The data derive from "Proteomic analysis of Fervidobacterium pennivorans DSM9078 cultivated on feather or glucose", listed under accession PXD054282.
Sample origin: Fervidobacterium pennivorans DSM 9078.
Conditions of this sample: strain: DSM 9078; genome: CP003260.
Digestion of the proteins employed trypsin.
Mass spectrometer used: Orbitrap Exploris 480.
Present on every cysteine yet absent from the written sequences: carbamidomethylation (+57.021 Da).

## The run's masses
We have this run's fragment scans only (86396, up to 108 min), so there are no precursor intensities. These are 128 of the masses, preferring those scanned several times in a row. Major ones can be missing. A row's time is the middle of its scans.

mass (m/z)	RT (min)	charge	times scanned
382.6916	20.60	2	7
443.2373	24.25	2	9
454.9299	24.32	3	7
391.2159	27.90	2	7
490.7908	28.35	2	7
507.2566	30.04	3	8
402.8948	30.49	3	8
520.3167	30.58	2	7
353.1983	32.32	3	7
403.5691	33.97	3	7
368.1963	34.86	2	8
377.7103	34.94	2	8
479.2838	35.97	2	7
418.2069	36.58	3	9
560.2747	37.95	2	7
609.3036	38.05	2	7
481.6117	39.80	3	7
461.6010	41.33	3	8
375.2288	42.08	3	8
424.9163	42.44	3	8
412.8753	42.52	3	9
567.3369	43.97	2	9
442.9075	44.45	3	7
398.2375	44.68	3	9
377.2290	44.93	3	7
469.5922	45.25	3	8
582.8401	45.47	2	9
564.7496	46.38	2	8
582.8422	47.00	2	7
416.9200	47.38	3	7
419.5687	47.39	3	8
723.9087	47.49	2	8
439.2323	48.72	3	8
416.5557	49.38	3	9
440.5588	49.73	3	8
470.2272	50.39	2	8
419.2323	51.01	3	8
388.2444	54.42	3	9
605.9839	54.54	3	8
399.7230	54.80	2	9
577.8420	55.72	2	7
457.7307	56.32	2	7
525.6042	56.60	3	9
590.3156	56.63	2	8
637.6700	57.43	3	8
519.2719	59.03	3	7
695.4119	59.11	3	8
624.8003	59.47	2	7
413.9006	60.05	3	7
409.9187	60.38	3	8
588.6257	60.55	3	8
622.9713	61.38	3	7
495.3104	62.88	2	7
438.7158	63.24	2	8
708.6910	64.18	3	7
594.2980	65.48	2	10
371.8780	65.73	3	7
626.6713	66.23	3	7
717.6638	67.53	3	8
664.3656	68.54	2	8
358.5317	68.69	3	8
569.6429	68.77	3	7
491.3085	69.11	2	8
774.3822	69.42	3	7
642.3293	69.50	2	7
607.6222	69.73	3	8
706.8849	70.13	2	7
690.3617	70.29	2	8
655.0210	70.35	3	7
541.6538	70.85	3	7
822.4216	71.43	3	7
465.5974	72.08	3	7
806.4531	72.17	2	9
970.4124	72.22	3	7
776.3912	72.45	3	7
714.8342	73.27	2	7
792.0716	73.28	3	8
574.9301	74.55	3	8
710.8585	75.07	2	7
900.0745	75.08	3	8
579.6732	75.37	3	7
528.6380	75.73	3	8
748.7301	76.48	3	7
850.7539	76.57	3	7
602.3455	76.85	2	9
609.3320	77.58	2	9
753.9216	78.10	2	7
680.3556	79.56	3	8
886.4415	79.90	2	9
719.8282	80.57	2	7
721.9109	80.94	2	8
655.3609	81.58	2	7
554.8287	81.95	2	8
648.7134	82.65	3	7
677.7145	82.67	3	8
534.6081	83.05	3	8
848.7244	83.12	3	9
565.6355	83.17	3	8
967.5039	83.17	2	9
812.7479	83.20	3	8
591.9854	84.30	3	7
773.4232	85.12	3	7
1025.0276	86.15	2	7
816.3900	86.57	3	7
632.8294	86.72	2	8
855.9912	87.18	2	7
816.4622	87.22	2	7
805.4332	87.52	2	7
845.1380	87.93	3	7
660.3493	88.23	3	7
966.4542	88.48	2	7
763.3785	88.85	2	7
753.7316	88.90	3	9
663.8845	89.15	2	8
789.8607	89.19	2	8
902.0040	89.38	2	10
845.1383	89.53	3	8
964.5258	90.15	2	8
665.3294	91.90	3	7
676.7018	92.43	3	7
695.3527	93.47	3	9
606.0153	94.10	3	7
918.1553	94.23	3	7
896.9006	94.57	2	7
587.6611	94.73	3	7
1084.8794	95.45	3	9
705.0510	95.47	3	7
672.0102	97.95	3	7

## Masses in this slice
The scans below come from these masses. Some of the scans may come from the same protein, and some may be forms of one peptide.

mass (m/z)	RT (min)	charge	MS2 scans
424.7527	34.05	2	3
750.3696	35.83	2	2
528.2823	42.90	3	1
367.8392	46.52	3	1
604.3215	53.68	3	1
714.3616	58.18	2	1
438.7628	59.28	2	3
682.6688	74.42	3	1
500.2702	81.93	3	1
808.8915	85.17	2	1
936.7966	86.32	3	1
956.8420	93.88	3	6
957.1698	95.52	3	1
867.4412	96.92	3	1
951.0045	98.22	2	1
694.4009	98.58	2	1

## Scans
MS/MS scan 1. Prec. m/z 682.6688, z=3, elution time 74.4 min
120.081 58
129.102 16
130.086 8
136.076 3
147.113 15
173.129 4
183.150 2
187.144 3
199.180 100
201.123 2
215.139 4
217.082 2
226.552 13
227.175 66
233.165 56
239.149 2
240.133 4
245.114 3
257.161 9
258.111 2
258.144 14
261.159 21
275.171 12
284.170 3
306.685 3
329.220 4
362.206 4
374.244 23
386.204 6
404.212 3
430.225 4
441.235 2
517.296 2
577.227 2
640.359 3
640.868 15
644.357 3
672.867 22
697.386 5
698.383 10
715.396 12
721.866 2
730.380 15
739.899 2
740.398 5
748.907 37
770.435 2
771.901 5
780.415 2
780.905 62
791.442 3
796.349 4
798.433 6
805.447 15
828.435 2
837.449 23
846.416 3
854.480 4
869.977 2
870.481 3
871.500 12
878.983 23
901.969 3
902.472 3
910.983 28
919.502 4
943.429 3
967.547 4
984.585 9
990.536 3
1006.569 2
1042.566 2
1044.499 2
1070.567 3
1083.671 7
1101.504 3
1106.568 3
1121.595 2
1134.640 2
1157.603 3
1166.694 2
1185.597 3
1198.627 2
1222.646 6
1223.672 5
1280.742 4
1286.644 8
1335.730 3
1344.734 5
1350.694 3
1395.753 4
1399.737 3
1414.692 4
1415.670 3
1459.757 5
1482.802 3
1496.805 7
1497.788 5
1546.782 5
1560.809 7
Peptide call: RLCPIGTFGTFDSYFHK, high, 90%
From: Peptidase family protein (Ferpe_1936, H9UEP2)
Annotation: 120.08 imm. F; 129.10 y1-H2O; 130.09 y1-NH3; 136.08 imm. Y; 147.11 y1; 284.17 y2; 430.23 b3; 640.36 b5; 697.39 b6; 770.44 a7; 780.42 b7-H2O; 796.35 y6; 798.43 b7; 943.43 y7; 1044.50 y8; 1101.50 y9

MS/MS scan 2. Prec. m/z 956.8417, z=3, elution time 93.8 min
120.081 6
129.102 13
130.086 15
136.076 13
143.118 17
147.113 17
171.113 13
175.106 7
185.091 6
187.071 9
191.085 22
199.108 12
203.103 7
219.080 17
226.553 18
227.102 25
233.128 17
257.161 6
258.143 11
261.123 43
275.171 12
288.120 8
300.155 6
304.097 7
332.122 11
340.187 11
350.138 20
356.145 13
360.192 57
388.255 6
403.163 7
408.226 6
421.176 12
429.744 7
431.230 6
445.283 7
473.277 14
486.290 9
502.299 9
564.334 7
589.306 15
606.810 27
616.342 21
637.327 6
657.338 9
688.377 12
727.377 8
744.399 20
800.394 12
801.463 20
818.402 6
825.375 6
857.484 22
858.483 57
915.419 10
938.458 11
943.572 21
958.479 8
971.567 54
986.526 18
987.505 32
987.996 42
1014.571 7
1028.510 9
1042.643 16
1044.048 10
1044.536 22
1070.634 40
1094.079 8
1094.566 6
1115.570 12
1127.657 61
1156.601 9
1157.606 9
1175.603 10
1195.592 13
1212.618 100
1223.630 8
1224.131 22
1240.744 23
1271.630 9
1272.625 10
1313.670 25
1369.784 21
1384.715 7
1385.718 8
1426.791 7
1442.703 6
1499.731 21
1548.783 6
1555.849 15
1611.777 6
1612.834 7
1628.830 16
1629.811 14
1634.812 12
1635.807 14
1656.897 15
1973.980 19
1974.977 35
Peptide call: LRFGDVIGIVGIEGETPEELQNNIQK, very high, 99%
From: Peptidase family protein (Ferpe_1936, H9UEP2)
Annotation: 120.08 imm. F; 129.10 y1-H2O; 130.09 y1-NH3; 143.12 int IG-CO; 147.11 y1; 171.11 int IG; 187.07 int EG; 199.11 int TP; 227.10 int PE; 257.16 y2-H2O; 258.14 y2-NH3; 275.17 y2; 288.12 int GET; 300.16 int GIE; 356.15 int PEE; 388.26 y3; 429.74 b8++; 486.29 b9++; 502.30 y4; 564.33 b11++; 589.31 b5; 606.81 y10++; 616.34 y5; 657.34 y11++; 688.38 b6; 727.38 y6-NH3; 744.40 y6; 801.46 b7; 857.48 y7; 858.48 b8; 943.57 a9; 971.57 b9; 986.53 y8; 1042.64 a10; 1070.63 b10; 1115.57 y9; 1127.66 b11; 1175.60 b22-NH3++; 1195.59 y10-NH3; 1212.62 y10; 1240.74 b12; 1313.67 y11; 1369.78 b13; 1442.70 y12; 1499.73 y13; 1555.85 b15; 1656.90 b16
Apparently also in the isolation window: TTM(+15.99)APYVLPEISYIDKLDYTQNFK (3+, m/z 956.14): 203.10 b2; 350.14 b3; 408.23 y3; 421.18 b4; 637.33 y5; 800.39 y6; 915.42 y7; 1028.51 y8; 1156.60 y9; 1271.63 y10; 1384.72 y11; 1634.81 y13; 1973.98 y16

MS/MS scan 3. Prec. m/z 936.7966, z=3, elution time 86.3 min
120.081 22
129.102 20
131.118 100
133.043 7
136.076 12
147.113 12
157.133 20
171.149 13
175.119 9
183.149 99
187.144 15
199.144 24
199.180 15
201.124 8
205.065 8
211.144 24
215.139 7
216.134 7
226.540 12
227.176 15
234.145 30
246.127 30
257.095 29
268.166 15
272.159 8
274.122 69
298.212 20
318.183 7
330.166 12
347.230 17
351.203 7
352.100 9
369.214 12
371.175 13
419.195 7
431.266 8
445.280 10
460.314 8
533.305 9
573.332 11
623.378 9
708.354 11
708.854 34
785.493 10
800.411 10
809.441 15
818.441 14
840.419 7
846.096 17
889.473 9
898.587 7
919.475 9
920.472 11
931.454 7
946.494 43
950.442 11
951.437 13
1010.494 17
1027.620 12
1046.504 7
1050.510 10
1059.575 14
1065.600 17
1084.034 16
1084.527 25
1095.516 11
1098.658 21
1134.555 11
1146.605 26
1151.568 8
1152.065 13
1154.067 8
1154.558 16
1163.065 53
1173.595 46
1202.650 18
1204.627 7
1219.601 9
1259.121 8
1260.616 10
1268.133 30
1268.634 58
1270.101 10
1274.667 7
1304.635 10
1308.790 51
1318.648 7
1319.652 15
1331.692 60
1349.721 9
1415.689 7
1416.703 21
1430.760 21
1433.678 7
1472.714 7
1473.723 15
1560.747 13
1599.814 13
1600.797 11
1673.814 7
Peptide call: LCPIGTFGTFDSYFHKQGEYLISK, low, 50%; alternatively ICPIGTFGTFDSYFHKQGEYLISK, low, 50%
From: Peptidase family protein (Ferpe_1936, H9UEP2)
Annotation for the leading candidate: 120.08 imm. F; 129.10 y1-H2O; 133.04 imm. C(cam); 136.08 imm. Y; 147.11 y1; 216.13 y2-H2O; 234.15 y2; 246.13 a2; 268.17 int PIG; 272.16 int IGT; 274.12 b2; 347.23 y3; 369.21 int PIGT; 371.18 b3; 460.31 y4; 533.31 y9++; 623.38 y5; 800.41 y13++; 809.44 y7; 920.47 y8-NH3; 931.45 y15++; 1010.49 y17++; 1065.60 y9; 1084.03 y18++; 1084.53 y18++ 13C; 1134.56 y19++; 1154.07 y20-H2O++; 1154.56 y20-NH3++; 1163.07 y20++; 1202.65 y10; 1219.60 y21++; 1259.12 y22-H2O++; 1268.13 y22++; 1268.63 y22++ 13C; 1349.72 y11; 1599.81 y13

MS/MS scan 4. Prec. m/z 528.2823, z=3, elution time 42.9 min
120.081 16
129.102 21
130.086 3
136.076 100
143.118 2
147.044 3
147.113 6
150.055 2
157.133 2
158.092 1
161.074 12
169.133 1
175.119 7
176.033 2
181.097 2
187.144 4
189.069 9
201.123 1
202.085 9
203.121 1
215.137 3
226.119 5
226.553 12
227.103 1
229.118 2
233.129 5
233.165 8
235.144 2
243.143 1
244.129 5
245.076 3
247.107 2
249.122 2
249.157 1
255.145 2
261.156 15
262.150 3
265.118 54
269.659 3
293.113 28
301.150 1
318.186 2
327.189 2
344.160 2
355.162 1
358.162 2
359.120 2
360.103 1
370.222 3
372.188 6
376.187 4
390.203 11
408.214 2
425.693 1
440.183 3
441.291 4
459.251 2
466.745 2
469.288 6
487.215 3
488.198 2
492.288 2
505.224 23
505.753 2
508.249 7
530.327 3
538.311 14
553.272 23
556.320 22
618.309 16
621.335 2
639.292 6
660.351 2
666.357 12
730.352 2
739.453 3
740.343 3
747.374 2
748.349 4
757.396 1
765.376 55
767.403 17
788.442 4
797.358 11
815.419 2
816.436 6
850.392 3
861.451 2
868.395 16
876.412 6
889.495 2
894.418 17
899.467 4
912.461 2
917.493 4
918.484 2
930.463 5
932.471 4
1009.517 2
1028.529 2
Peptide call: RVGGVSPYTIYQSR, very high, 99%
From: Peptidase family protein (Ferpe_1936, H9UEP2)
Annotation: 120.08 b2-NH3++; 136.08 imm. Y; 158.09 y1-NH3; 175.12 y1; 226.12 int GVS-H2O; 235.14 b5++; 244.13 int GVS; 262.15 y2; 269.66 b6-H2O++; 301.15 int GGVS; 318.19 b7-H2O++; 327.19 b7++; 370.22 b4; 441.29 a5; 459.25 b9++; 469.29 b5; 505.75 y8-NH3++; 538.31 b6-H2O; 553.27 y4; 556.32 b6; 666.36 y5; 767.40 y6; 788.44 a8; 816.44 b8; 899.47 b9-H2O; 912.46 y7-H2O; 917.49 b9; 930.46 y7; 1009.52 y8-H2O

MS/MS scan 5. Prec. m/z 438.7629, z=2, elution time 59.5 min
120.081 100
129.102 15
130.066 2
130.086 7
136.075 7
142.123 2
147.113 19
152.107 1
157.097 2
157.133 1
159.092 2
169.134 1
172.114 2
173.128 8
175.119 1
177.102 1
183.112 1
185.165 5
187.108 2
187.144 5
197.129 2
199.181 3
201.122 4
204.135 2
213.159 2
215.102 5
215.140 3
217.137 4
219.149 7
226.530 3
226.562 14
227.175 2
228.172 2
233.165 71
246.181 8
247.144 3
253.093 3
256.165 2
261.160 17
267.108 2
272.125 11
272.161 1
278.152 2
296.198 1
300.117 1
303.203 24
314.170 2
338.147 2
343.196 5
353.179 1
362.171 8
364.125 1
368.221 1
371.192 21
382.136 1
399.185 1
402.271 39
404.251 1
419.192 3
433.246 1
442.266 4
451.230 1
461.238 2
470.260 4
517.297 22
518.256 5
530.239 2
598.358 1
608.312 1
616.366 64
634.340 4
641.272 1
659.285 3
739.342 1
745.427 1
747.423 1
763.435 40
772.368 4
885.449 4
Peptide call: LFVDVGVK, very high, 99%
From: Peptidase family protein (Ferpe_1936, H9UEP2)
Annotation: 120.08 imm. F; 129.10 y1-H2O; 130.09 y1-NH3; 147.11 y1; 157.10 int VG; 187.11 int VD-CO; 215.10 int VD; 219.15 int FV-CO; 228.17 y2-H2O; 233.17 a2; 246.18 y2; 247.14 int FV; 256.17 int VGV; 261.16 b2; 272.13 int DVG; 303.20 y3; 314.17 int VDV; 362.17 int FVD; 371.19 int VDVG; 402.27 y4; 461.24 int FVDV; 517.30 y5; 598.36 y6-H2O; 616.37 y6; 745.43 y7-H2O; 763.44 y7

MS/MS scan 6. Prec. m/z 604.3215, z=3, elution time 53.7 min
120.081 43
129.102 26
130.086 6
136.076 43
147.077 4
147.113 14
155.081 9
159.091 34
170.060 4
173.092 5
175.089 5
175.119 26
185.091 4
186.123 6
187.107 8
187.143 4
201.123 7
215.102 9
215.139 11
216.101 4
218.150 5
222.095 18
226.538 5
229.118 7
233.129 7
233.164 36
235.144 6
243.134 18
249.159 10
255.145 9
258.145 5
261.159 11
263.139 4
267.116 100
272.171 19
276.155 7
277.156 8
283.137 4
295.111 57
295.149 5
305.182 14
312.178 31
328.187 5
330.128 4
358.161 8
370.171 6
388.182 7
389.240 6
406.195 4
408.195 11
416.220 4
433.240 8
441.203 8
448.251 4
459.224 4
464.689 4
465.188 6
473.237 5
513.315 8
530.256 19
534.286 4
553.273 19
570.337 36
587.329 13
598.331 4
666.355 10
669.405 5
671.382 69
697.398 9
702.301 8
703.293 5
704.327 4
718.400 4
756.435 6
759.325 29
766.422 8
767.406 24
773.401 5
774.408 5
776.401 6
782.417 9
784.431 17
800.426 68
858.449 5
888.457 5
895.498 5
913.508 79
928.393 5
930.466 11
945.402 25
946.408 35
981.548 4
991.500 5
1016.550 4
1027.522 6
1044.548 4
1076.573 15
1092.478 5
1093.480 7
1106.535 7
Against scan 4, the neutral mass is about 228.12 Da heavier. The peaks in common include scan 4's y1, y4, y5, y6 and y7. Moved by the same mass: that scan's b4 to 598.33 (b6 here), b5 to 697.40 (b7 here), b6 to 784.43 (b8 here), b8 to 1044.55 (b10 here).
Peptide call: IDRVGGVSPYTIYQSR, high, 90%
From: Peptidase family protein (Ferpe_1936, H9UEP2)
Annotation: 136.08 imm. Y; 175.12 y1; 201.12 a2; 229.12 b2; 553.27 y4; 598.33 b6; 666.36 y5; 669.41 a7; 697.40 b7; 756.44 a8; 766.42 b8-H2O; 767.41 y6; 784.43 b8; 930.47 y7; 1016.55 a10; 1027.52 y8; 1044.55 b10
Apparently also in the isolation window: MYLETGGAIPR (2+, m/z 604.31): 272.17 y2; 295.11 b2; 408.20 b3; 513.32 y5; 570.34 y6; 671.38 y7; 800.43 y8; 913.51 y9; 1076.57 y10

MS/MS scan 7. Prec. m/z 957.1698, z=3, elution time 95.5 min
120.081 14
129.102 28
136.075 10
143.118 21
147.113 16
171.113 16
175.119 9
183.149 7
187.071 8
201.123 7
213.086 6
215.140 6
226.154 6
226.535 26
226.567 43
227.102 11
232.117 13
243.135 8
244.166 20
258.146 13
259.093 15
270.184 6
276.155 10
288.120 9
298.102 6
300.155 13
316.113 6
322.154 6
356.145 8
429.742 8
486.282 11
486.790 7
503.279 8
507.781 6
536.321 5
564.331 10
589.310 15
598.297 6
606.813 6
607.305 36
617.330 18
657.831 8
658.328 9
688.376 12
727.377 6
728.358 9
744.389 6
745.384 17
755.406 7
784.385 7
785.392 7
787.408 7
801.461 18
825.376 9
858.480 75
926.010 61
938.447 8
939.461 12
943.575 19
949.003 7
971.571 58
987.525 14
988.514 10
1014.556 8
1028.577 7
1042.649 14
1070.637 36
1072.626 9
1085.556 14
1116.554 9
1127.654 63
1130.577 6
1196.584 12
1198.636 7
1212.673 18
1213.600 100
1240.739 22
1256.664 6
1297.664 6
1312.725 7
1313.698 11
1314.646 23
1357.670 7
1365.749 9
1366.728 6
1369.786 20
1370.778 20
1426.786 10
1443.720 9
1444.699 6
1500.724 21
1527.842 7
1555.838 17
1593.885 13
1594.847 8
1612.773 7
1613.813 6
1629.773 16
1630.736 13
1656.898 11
Relative to scan 2, the neutral mass is about 0.98 Da heavier. Shared peaks include scan 2's b10, b11, b11++, b12, b13, b15, b16 and y1. Moved by the same mass: that scan's y2 to 276.16, y4 to 503.28, y5 to 617.33, y6 to 745.38, y8 to 987.53.
Peptide call: LRFGDVIGIVGIEGETPEELQNNIQ(+0.98)K, high, 95%
From: Peptidase family protein (Ferpe_1936, H9UEP2)
Annotation: 120.08 imm. F; 129.10 y1-H2O; 143.12 int IG-CO; 147.11 y1; 171.11 int IG; 187.07 int EG; 215.14 int IE-CO; 227.10 int PE; 243.14 int IE; 258.15 y2-H2O; 259.09 int EE; 276.16 y2; 288.12 int GET; 298.10 int EGE-H2O; 300.16 int GIE; 316.11 int EGE; 356.15 int PEE; 429.74 b8++; 486.28 b9++; 503.28 y4; 564.33 b11++; 589.31 b5; 598.30 y10-H2O++; 607.31 y10++; 617.33 y5; 657.83 y11++; 658.33 y11++ 13C; 688.38 b6; 728.36 y6-NH3; 745.38 y6; 801.46 b7; 858.48 b8; 943.58 a9; 971.57 b9; 987.53 y8; 1070.64 b10; 1116.55 y9; 1127.65 b11; 1196.58 y10-NH3; 1198.64 y22++; 1213.60 y10; 1240.74 b12; 1297.66 b24++; 1314.65 y11; 1369.79 b13; 1370.78 b13 13C; 1426.79 b14; 1443.72 y12; 1500.72 y13; 1527.84 a15; 1555.84 b15; 1629.77 y14; 1656.90 b16

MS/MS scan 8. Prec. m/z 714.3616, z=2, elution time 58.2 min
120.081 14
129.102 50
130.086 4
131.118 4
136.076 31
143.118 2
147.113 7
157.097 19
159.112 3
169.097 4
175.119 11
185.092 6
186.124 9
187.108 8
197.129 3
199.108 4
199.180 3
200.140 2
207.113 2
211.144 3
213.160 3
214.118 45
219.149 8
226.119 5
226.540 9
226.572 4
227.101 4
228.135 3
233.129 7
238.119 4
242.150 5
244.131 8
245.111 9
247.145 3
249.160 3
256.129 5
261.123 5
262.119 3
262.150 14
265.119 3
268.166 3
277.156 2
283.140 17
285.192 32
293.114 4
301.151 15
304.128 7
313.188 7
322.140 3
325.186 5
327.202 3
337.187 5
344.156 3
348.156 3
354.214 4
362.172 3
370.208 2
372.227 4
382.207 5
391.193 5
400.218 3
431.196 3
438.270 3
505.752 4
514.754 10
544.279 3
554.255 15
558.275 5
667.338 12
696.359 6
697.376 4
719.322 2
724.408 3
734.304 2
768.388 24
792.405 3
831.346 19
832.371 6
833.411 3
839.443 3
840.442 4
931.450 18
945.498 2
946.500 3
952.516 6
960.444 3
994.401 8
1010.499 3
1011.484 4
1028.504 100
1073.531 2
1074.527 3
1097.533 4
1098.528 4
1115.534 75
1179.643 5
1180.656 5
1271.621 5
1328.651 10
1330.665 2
Peptide call: VGGVSPYTIYQ(+0.98)SR, very high, 99%
From: Peptidase family protein (Ferpe_1936, H9UEP2)
Annotation: 129.10 a2; 136.08 imm. Y; 157.10 b2; 159.11 int VS-CO; 169.10 int VS-H2O; 175.12 y1; 185.09 int SP; 186.12 a3; 187.11 int VS; 214.12 b3; 226.12 int GVS-H2O; 233.13 int PY-CO; 244.13 int GVS; 249.16 int IY-CO; 261.12 int PY; 262.15 y2; 265.12 int YT; 277.16 int IY; 285.19 a4; 293.11 int YQ(+0.98); 301.15 int GGVS; 313.19 b4; 348.16 int SPY; 362.17 int PYT; 382.21 b5-H2O; 391.19 y3; 400.22 b5; 505.75 y8-H2O++; 514.75 y8++; 554.26 y4; 558.28 y9++; 667.34 y5; 768.39 y6; 931.45 y7; 1010.50 y8-H2O; 1011.48 y8-NH3; 1028.50 y8; 1097.53 y9-H2O; 1098.53 y9-H2O 13C; 1115.53 y9; 1271.62 y11; 1328.65 y12

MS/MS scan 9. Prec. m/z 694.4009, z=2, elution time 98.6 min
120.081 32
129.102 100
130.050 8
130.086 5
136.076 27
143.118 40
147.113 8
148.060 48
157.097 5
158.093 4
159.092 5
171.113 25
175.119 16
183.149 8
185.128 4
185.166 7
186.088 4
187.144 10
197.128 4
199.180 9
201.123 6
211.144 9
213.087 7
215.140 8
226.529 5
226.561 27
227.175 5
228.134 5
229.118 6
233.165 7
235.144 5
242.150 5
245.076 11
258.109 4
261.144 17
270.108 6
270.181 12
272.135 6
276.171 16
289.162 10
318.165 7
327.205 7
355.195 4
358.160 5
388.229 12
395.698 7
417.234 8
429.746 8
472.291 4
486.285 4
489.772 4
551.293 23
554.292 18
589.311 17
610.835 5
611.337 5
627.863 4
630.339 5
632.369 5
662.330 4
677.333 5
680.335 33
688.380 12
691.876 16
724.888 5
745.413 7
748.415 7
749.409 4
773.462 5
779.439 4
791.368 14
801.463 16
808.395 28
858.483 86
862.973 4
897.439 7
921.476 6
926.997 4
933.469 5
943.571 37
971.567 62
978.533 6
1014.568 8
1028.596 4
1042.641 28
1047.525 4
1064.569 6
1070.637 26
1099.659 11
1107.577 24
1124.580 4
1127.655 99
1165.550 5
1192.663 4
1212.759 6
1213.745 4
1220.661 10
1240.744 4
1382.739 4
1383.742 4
Against scan 2, the neutral mass is about 1480.72 Da lighter. Recurring here: scan 2's b7, b8, b8++, b9, b9++, b10, b11 and b12.
Peptide call: LRFGDVIGIVGIE, very high, 99%
From: Peptidase family protein (Ferpe_1936, H9UEP2)
Annotation: 120.08 imm. F; 130.05 y1-H2O; 148.06 y1; 261.14 y2; 270.18 int VIG; 318.17 y3; 327.21 int GIVG; 417.23 y4; 429.75 b8++; 486.29 b9++; 589.31 b5; 688.38 b6; 773.46 a7; 801.46 b7; 858.48 b8; 943.57 a9; 971.57 b9; 1042.64 a10; 1070.64 b10; 1099.66 a11; 1127.66 b11; 1240.74 b12

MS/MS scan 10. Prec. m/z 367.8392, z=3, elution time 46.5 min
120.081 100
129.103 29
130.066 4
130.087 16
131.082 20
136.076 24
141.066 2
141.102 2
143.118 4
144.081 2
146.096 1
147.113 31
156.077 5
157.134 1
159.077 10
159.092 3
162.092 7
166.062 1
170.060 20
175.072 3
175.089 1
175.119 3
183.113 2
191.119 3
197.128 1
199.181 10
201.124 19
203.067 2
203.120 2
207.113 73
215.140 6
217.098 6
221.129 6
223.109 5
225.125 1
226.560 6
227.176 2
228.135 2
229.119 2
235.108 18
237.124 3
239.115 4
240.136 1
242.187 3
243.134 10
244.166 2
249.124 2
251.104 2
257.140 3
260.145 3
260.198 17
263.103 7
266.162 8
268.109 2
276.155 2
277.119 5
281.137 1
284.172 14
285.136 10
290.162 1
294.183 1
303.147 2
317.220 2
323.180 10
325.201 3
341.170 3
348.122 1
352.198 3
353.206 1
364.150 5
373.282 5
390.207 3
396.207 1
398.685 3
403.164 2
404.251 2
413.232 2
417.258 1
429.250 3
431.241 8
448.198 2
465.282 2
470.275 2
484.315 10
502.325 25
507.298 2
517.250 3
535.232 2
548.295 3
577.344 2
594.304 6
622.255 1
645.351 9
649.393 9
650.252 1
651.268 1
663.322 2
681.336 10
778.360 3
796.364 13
Against scan 1, the neutral mass is about 944.49 Da lighter. Recurring here: that scan's y1, y2 and y6.
Peptide call: GTFDSYFHK, very high, 99%
From: Peptidase family protein (Ferpe_1936, H9UEP2)
Annotation: 120.08 imm. F; 129.10 y1-H2O; 130.09 y1-NH3; 131.08 a2; 136.08 imm. Y; 141.07 b2-H2O; 147.11 y1; 159.08 b2; 266.16 y2-H2O; 284.17 y2; 341.17 y5++; 364.15 int TFD; 398.69 y6++; 403.16 b4-H2O; 413.23 y3-H2O; 431.24 y3; 448.20 int YFH; 535.23 int SYFH; 594.30 y4; 663.32 y5-H2O; 681.34 y5; 778.36 y6-H2O; 796.36 y6

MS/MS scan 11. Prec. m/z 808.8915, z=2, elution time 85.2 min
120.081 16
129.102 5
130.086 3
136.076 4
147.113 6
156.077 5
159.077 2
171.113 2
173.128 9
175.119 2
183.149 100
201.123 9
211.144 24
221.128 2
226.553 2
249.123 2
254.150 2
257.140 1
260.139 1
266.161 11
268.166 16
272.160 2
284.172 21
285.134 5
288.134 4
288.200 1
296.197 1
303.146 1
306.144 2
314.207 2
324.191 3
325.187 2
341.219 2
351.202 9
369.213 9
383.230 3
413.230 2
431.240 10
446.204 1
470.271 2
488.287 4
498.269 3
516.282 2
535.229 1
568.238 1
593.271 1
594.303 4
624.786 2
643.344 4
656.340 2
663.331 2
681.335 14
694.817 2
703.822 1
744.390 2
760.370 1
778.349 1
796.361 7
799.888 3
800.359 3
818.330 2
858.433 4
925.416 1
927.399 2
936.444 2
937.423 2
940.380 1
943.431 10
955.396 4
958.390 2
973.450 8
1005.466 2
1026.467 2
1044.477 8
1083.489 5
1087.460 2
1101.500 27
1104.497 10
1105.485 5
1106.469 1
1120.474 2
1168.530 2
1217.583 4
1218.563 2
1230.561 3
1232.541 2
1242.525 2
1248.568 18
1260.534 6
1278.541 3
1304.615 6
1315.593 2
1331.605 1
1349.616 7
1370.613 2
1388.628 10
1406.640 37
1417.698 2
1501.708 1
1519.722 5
Compared with scan 1, this peptide measures about 429.22 Da lighter. The peaks in common include that scan's y1, y2, y6, y7, y8 and y9. Moved by the same mass: scan 1's b5 to 211.14 (b2 here), b6 to 268.17 (b3 here), b7 to 369.21 (b4 here).
Peptide call: PIGTFGTFDSYFHK, very high, 99%
From: Peptidase family protein (Ferpe_1936, H9UEP2)
Annotation: 120.08 imm. F; 129.10 y1-H2O; 130.09 y1-NH3; 136.08 imm. Y; 147.11 y1; 159.08 int GT; 171.11 int IG; 183.15 a2; 211.14 b2; 221.13 int TF-CO; 249.12 int TF; 254.15 int IGT-H2O; 257.14 int FH-CO; 266.16 y2-H2O; 268.17 b3; 272.16 int IGT; 284.17 y2; 285.13 int FH; 288.13 int GTF-H2O; 306.14 int GTF; 341.22 a4; 351.20 b4-H2O; 369.21 b4; 413.23 y3-H2O; 431.24 y3; 488.29 a5; 498.27 b5-H2O; 516.28 b5; 535.23 int SYFH; 594.30 y4; 624.79 y10++; 656.34 b7-H2O; 663.33 y5-H2O; 681.34 y5; 694.82 y12-H2O++; 703.82 y12++; 760.37 y13++; 778.35 y6-H2O; 796.36 y6; 799.89 p-H2O++; 925.42 y7-H2O; 936.44 b9; 943.43 y7; 1005.47 b10-H2O; 1026.47 y8-H2O; 1044.48 y8; 1083.49 y9-H2O; 1101.50 y9; 1168.53 b11-H2O; 1230.56 y10-H2O; 1248.57 y10; 1315.59 b12-H2O; 1331.61 y11-H2O; 1349.62 y11; 1388.63 y12-H2O; 1406.64 y12; 1501.71 y13-H2O; 1519.72 y13

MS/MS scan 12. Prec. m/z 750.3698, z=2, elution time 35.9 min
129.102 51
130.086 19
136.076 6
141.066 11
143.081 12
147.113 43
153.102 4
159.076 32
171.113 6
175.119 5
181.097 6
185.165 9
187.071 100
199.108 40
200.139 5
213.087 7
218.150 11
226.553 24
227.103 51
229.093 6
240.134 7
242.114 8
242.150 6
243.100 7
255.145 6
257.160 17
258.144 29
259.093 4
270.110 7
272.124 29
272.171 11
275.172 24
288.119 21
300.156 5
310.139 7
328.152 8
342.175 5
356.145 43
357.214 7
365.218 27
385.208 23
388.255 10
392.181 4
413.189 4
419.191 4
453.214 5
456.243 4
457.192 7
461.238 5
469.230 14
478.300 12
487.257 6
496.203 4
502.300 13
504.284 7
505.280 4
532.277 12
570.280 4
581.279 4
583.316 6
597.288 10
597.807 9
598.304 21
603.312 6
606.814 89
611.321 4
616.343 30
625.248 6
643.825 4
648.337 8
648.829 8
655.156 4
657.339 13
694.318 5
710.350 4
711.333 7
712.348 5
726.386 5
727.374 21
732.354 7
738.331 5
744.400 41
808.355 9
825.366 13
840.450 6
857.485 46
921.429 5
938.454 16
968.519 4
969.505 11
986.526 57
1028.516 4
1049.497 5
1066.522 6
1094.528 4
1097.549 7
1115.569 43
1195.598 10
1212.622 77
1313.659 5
Against scan 2, this peptide measures about 1368.78 Da lighter. The peaks in common include that scan's y6, y7, y8, y9, y10, y10++, y11 and y11++. Moved by the same mass: that scan's b15 to 187.07 (b2 here), b16 to 288.12 (b3 here).
Peptide call: GETPEELQNNIQK, very high, 99%
From: Peptidase family protein (Ferpe_1936, H9UEP2)
Annotation: 129.10 y1-H2O; 130.09 y1-NH3; 147.11 y1; 159.08 a2; 171.11 int TP-CO; 181.10 int TP-H2O; 187.07 b2; 199.11 int TP; 227.10 int PE; 229.09 int NN; 242.15 int LQ; 257.16 y2-H2O; 258.14 y2-NH3; 259.09 int EE; 270.11 b3-H2O; 275.17 y2; 288.12 b3; 310.14 int ETP-H2O; 328.15 int ETP; 342.18 int NNI; 356.15 int PEE; 388.26 y3; 457.19 int ETPE; 469.23 int PEEL; 496.20 b5-H2O; 502.30 y4; 597.29 int PEELQ; 597.81 y10-H2O++; 598.30 y10-NH3++; 606.81 y10++; 616.34 y5; 625.25 b6-H2O; 648.34 y11-H2O++; 648.83 y11-NH3++; 657.34 y11++; 711.33 int PEELQN; 727.37 y6-NH3; 738.33 b7-H2O; 744.40 y6; 840.45 y7-NH3; 857.49 y7; 968.52 y8-H2O; 969.51 y8-NH3; 986.53 y8; 1097.55 y9-H2O; 1115.57 y9; 1195.60 y10-NH3; 1212.62 y10; 1313.66 y11

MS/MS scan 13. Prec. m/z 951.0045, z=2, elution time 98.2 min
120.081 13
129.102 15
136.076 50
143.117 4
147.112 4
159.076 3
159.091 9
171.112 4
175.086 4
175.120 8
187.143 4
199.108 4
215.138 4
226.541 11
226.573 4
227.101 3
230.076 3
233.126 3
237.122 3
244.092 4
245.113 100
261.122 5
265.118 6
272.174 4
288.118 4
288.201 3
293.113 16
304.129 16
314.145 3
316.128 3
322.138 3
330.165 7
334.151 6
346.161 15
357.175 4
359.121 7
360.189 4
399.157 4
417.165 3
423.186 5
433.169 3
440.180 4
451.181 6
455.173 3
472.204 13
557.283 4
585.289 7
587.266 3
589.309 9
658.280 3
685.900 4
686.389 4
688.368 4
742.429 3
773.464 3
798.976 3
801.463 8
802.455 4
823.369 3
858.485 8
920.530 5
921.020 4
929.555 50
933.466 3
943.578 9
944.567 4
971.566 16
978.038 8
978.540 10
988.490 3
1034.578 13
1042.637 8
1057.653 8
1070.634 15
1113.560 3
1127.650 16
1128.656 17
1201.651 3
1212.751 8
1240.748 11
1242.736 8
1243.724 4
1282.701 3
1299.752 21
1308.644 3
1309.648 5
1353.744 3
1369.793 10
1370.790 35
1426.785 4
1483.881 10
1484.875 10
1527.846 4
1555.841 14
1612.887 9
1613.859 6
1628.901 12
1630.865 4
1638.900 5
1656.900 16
Against scan 9, the neutral mass is about 513.21 Da heavier. The peaks in common include that scan's b5, b6, b7, b8, b9, b10, b11 and b12.
Peptide call: LRFGDVIGIVGIEGETPE, very high, 99%
From: Peptidase family protein (Ferpe_1936, H9UEP2)
Annotation: 120.08 imm. F; 227.10 y2-H2O; 245.11 y2; 288.12 int GET; 346.16 y3; 357.18 int GIEG; 589.31 b5; 688.37 b6; 773.46 a7; 801.46 b7; 858.49 b8; 943.58 a9; 971.57 b9; 1042.64 a10; 1070.63 b10; 1127.65 b11; 1128.66 b11 13C; 1212.75 a12; 1240.75 b12; 1369.79 b13; 1426.79 b14; 1527.85 a15; 1555.84 b15; 1628.90 a16; 1638.90 b16-H2O; 1656.90 b16

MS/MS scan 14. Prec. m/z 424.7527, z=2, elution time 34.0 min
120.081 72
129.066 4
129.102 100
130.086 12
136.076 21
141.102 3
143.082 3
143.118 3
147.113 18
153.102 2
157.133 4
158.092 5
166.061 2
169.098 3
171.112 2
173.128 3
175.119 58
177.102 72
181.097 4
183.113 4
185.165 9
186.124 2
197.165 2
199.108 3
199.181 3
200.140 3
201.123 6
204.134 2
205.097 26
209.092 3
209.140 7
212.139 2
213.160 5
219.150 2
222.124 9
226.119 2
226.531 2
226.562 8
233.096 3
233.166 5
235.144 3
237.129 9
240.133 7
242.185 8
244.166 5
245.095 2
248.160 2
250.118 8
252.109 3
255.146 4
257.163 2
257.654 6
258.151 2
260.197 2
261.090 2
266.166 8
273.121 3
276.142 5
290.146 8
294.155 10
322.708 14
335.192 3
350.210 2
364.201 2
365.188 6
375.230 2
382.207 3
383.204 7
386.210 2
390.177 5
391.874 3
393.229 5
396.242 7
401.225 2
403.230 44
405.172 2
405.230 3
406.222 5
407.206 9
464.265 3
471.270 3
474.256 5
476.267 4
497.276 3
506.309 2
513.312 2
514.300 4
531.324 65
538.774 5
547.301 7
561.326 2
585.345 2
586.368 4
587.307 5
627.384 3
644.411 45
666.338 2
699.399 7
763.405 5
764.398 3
Peptide call: GFLKIDR, high, 95%
From: Peptidase family protein (Ferpe_1936, H9UEP2)
Annotation: 120.08 imm. F; 158.09 y1-NH3; 175.12 y1; 177.10 a2; 205.10 b2; 242.19 int LK; 257.16 y4-H2O++; 257.65 y4-NH3++; 266.17 y4++; 273.12 y2-NH3; 290.15 y2; 322.71 y5++; 396.24 y6++; 403.23 y3; 513.31 y4-H2O; 514.30 y4-NH3; 531.32 y4; 627.38 y5-NH3; 644.41 y5

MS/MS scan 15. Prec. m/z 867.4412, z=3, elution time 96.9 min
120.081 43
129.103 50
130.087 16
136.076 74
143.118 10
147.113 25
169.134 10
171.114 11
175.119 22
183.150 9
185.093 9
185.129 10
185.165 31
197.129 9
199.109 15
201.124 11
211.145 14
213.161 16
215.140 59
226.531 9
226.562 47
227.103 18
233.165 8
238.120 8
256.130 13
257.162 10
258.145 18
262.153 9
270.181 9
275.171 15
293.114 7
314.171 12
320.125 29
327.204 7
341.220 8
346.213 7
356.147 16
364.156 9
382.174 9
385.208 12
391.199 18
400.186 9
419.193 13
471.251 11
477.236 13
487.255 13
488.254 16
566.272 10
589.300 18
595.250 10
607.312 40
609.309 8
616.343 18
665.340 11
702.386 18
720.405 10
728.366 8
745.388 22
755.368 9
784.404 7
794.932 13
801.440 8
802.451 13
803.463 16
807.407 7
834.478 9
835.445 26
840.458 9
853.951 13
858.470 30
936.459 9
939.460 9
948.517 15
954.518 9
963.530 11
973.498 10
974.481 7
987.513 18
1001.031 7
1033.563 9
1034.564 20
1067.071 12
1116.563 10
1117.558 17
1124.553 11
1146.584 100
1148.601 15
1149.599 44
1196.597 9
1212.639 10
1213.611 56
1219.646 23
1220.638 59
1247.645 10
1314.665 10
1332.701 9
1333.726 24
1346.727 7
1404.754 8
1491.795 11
Against scan 7, this peptide measures about 269.19 Da lighter. Shared peaks include scan 7's y1, y6, y8, y9, y10, y10++ and y11. Moved by the same mass: that scan's b5 to 320.13 (b3 here), b6 to 419.19 (b4 here), b8 to 589.30 (b6 here), b9 to 702.39 (b7 here), b11 to 858.47 (b9 here).
Peptide call: FGDVIGIVGIEGETPEELQ(+0.98)NNIQK, high, 95%
From: Peptidase family protein (Ferpe_1936, H9UEP2)
Annotation: 120.08 imm. F; 129.10 y1-H2O; 130.09 y1-NH3; 147.11 y1; 257.16 y2-H2O; 258.15 y2-NH3; 270.18 int VIG; 275.17 y2; 320.13 b3; 327.20 int GIVG; 356.15 int PEE; 385.21 int GDVI; 391.20 a4; 419.19 b4; 589.30 b6; 607.31 y10++; 616.34 y5; 702.39 b7; 728.37 y6-NH3; 745.39 y6; 840.46 b9-H2O; 858.47 b9; 987.51 y8; 1116.56 y9; 1196.60 y10-NH3; 1213.61 y10; 1314.67 y11

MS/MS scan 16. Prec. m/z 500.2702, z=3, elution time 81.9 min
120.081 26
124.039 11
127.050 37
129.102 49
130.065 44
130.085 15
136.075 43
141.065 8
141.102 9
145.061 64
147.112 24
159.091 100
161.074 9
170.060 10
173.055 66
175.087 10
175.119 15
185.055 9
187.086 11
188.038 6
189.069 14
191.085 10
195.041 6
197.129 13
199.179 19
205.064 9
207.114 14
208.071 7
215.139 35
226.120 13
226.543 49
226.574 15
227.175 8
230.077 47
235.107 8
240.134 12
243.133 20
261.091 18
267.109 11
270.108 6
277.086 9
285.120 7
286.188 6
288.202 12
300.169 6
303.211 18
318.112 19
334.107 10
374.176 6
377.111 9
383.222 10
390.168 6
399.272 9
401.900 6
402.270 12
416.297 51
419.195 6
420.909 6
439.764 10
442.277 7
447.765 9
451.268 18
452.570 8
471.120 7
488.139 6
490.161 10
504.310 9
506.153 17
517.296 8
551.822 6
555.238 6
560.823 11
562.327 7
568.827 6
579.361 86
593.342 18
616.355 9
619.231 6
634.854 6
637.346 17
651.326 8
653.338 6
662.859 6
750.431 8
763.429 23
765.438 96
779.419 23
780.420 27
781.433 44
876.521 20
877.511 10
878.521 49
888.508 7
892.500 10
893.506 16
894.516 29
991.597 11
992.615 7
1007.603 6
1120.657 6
Against scan 5, the neutral mass is about 622.28 Da heavier. Recurring here: scan 5's y1, y4, y5, y6 and y7.
Peptide call: MSFEKLFVDVGVK, high, 90%
From: Peptidase family protein (Ferpe_1936, H9UEP2)
Annotation: 120.08 imm. F; 129.10 y1-H2O; 130.09 y1-NH3; 147.11 y1; 191.09 a2; 300.17 y6-NH3++; 402.27 y4; 517.30 y5; 616.36 y6; 763.43 y7; 876.52 y8

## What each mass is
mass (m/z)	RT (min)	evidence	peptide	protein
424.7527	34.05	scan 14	GFLKIDR	Peptidase family protein (H9UEP2)
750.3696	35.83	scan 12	GETPEELQNNIQK	Peptidase family protein (H9UEP2)
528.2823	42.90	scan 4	RVGGVSPYTIYQSR	Peptidase family protein (H9UEP2)
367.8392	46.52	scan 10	GTFDSYFHK	Peptidase family protein (H9UEP2)
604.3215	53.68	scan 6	IDRVGGVSPYTIYQSR	Peptidase family protein (H9UEP2)
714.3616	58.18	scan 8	VGGVSPYTIYQ(+0.98)SR	Peptidase family protein (H9UEP2)
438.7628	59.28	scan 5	LFVDVGVK	Peptidase family protein (H9UEP2)
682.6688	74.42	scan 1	RLCPIGTFGTFDSYFHK	Peptidase family protein (H9UEP2)
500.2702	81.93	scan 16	MSFEKLFVDVGVK	Peptidase family protein (H9UEP2)
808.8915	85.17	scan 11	PIGTFGTFDSYFHK	Peptidase family protein (H9UEP2)
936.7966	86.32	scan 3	LCPIGTFGTFDSYFHKQGEYLISK (I or L uncertain)	Peptidase family protein (H9UEP2)
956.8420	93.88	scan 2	LRFGDVIGIVGIEGETPEELQNNIQK	Peptidase family protein (H9UEP2)
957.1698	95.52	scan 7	LRFGDVIGIVGIEGETPEELQNNIQ(+0.98)K	Peptidase family protein (H9UEP2)
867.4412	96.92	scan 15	FGDVIGIVGIEGETPEELQ(+0.98)NNIQK	Peptidase family protein (H9UEP2)
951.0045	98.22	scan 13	LRFGDVIGIVGIEGETPE	Peptidase family protein (H9UEP2)
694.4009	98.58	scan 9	LRFGDVIGIVGIE	Peptidase family protein (H9UEP2)

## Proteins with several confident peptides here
- Scans 1, 2, 3, 4, 5, 6, 7, 8, 9, 10, 11, 12, 13, 14, 15 and 16: 15 peptides of Peptidase family protein (Ferpe_1936, H9UEP2). These scans cover residues 77-135 and 142-166 of its 335 residues.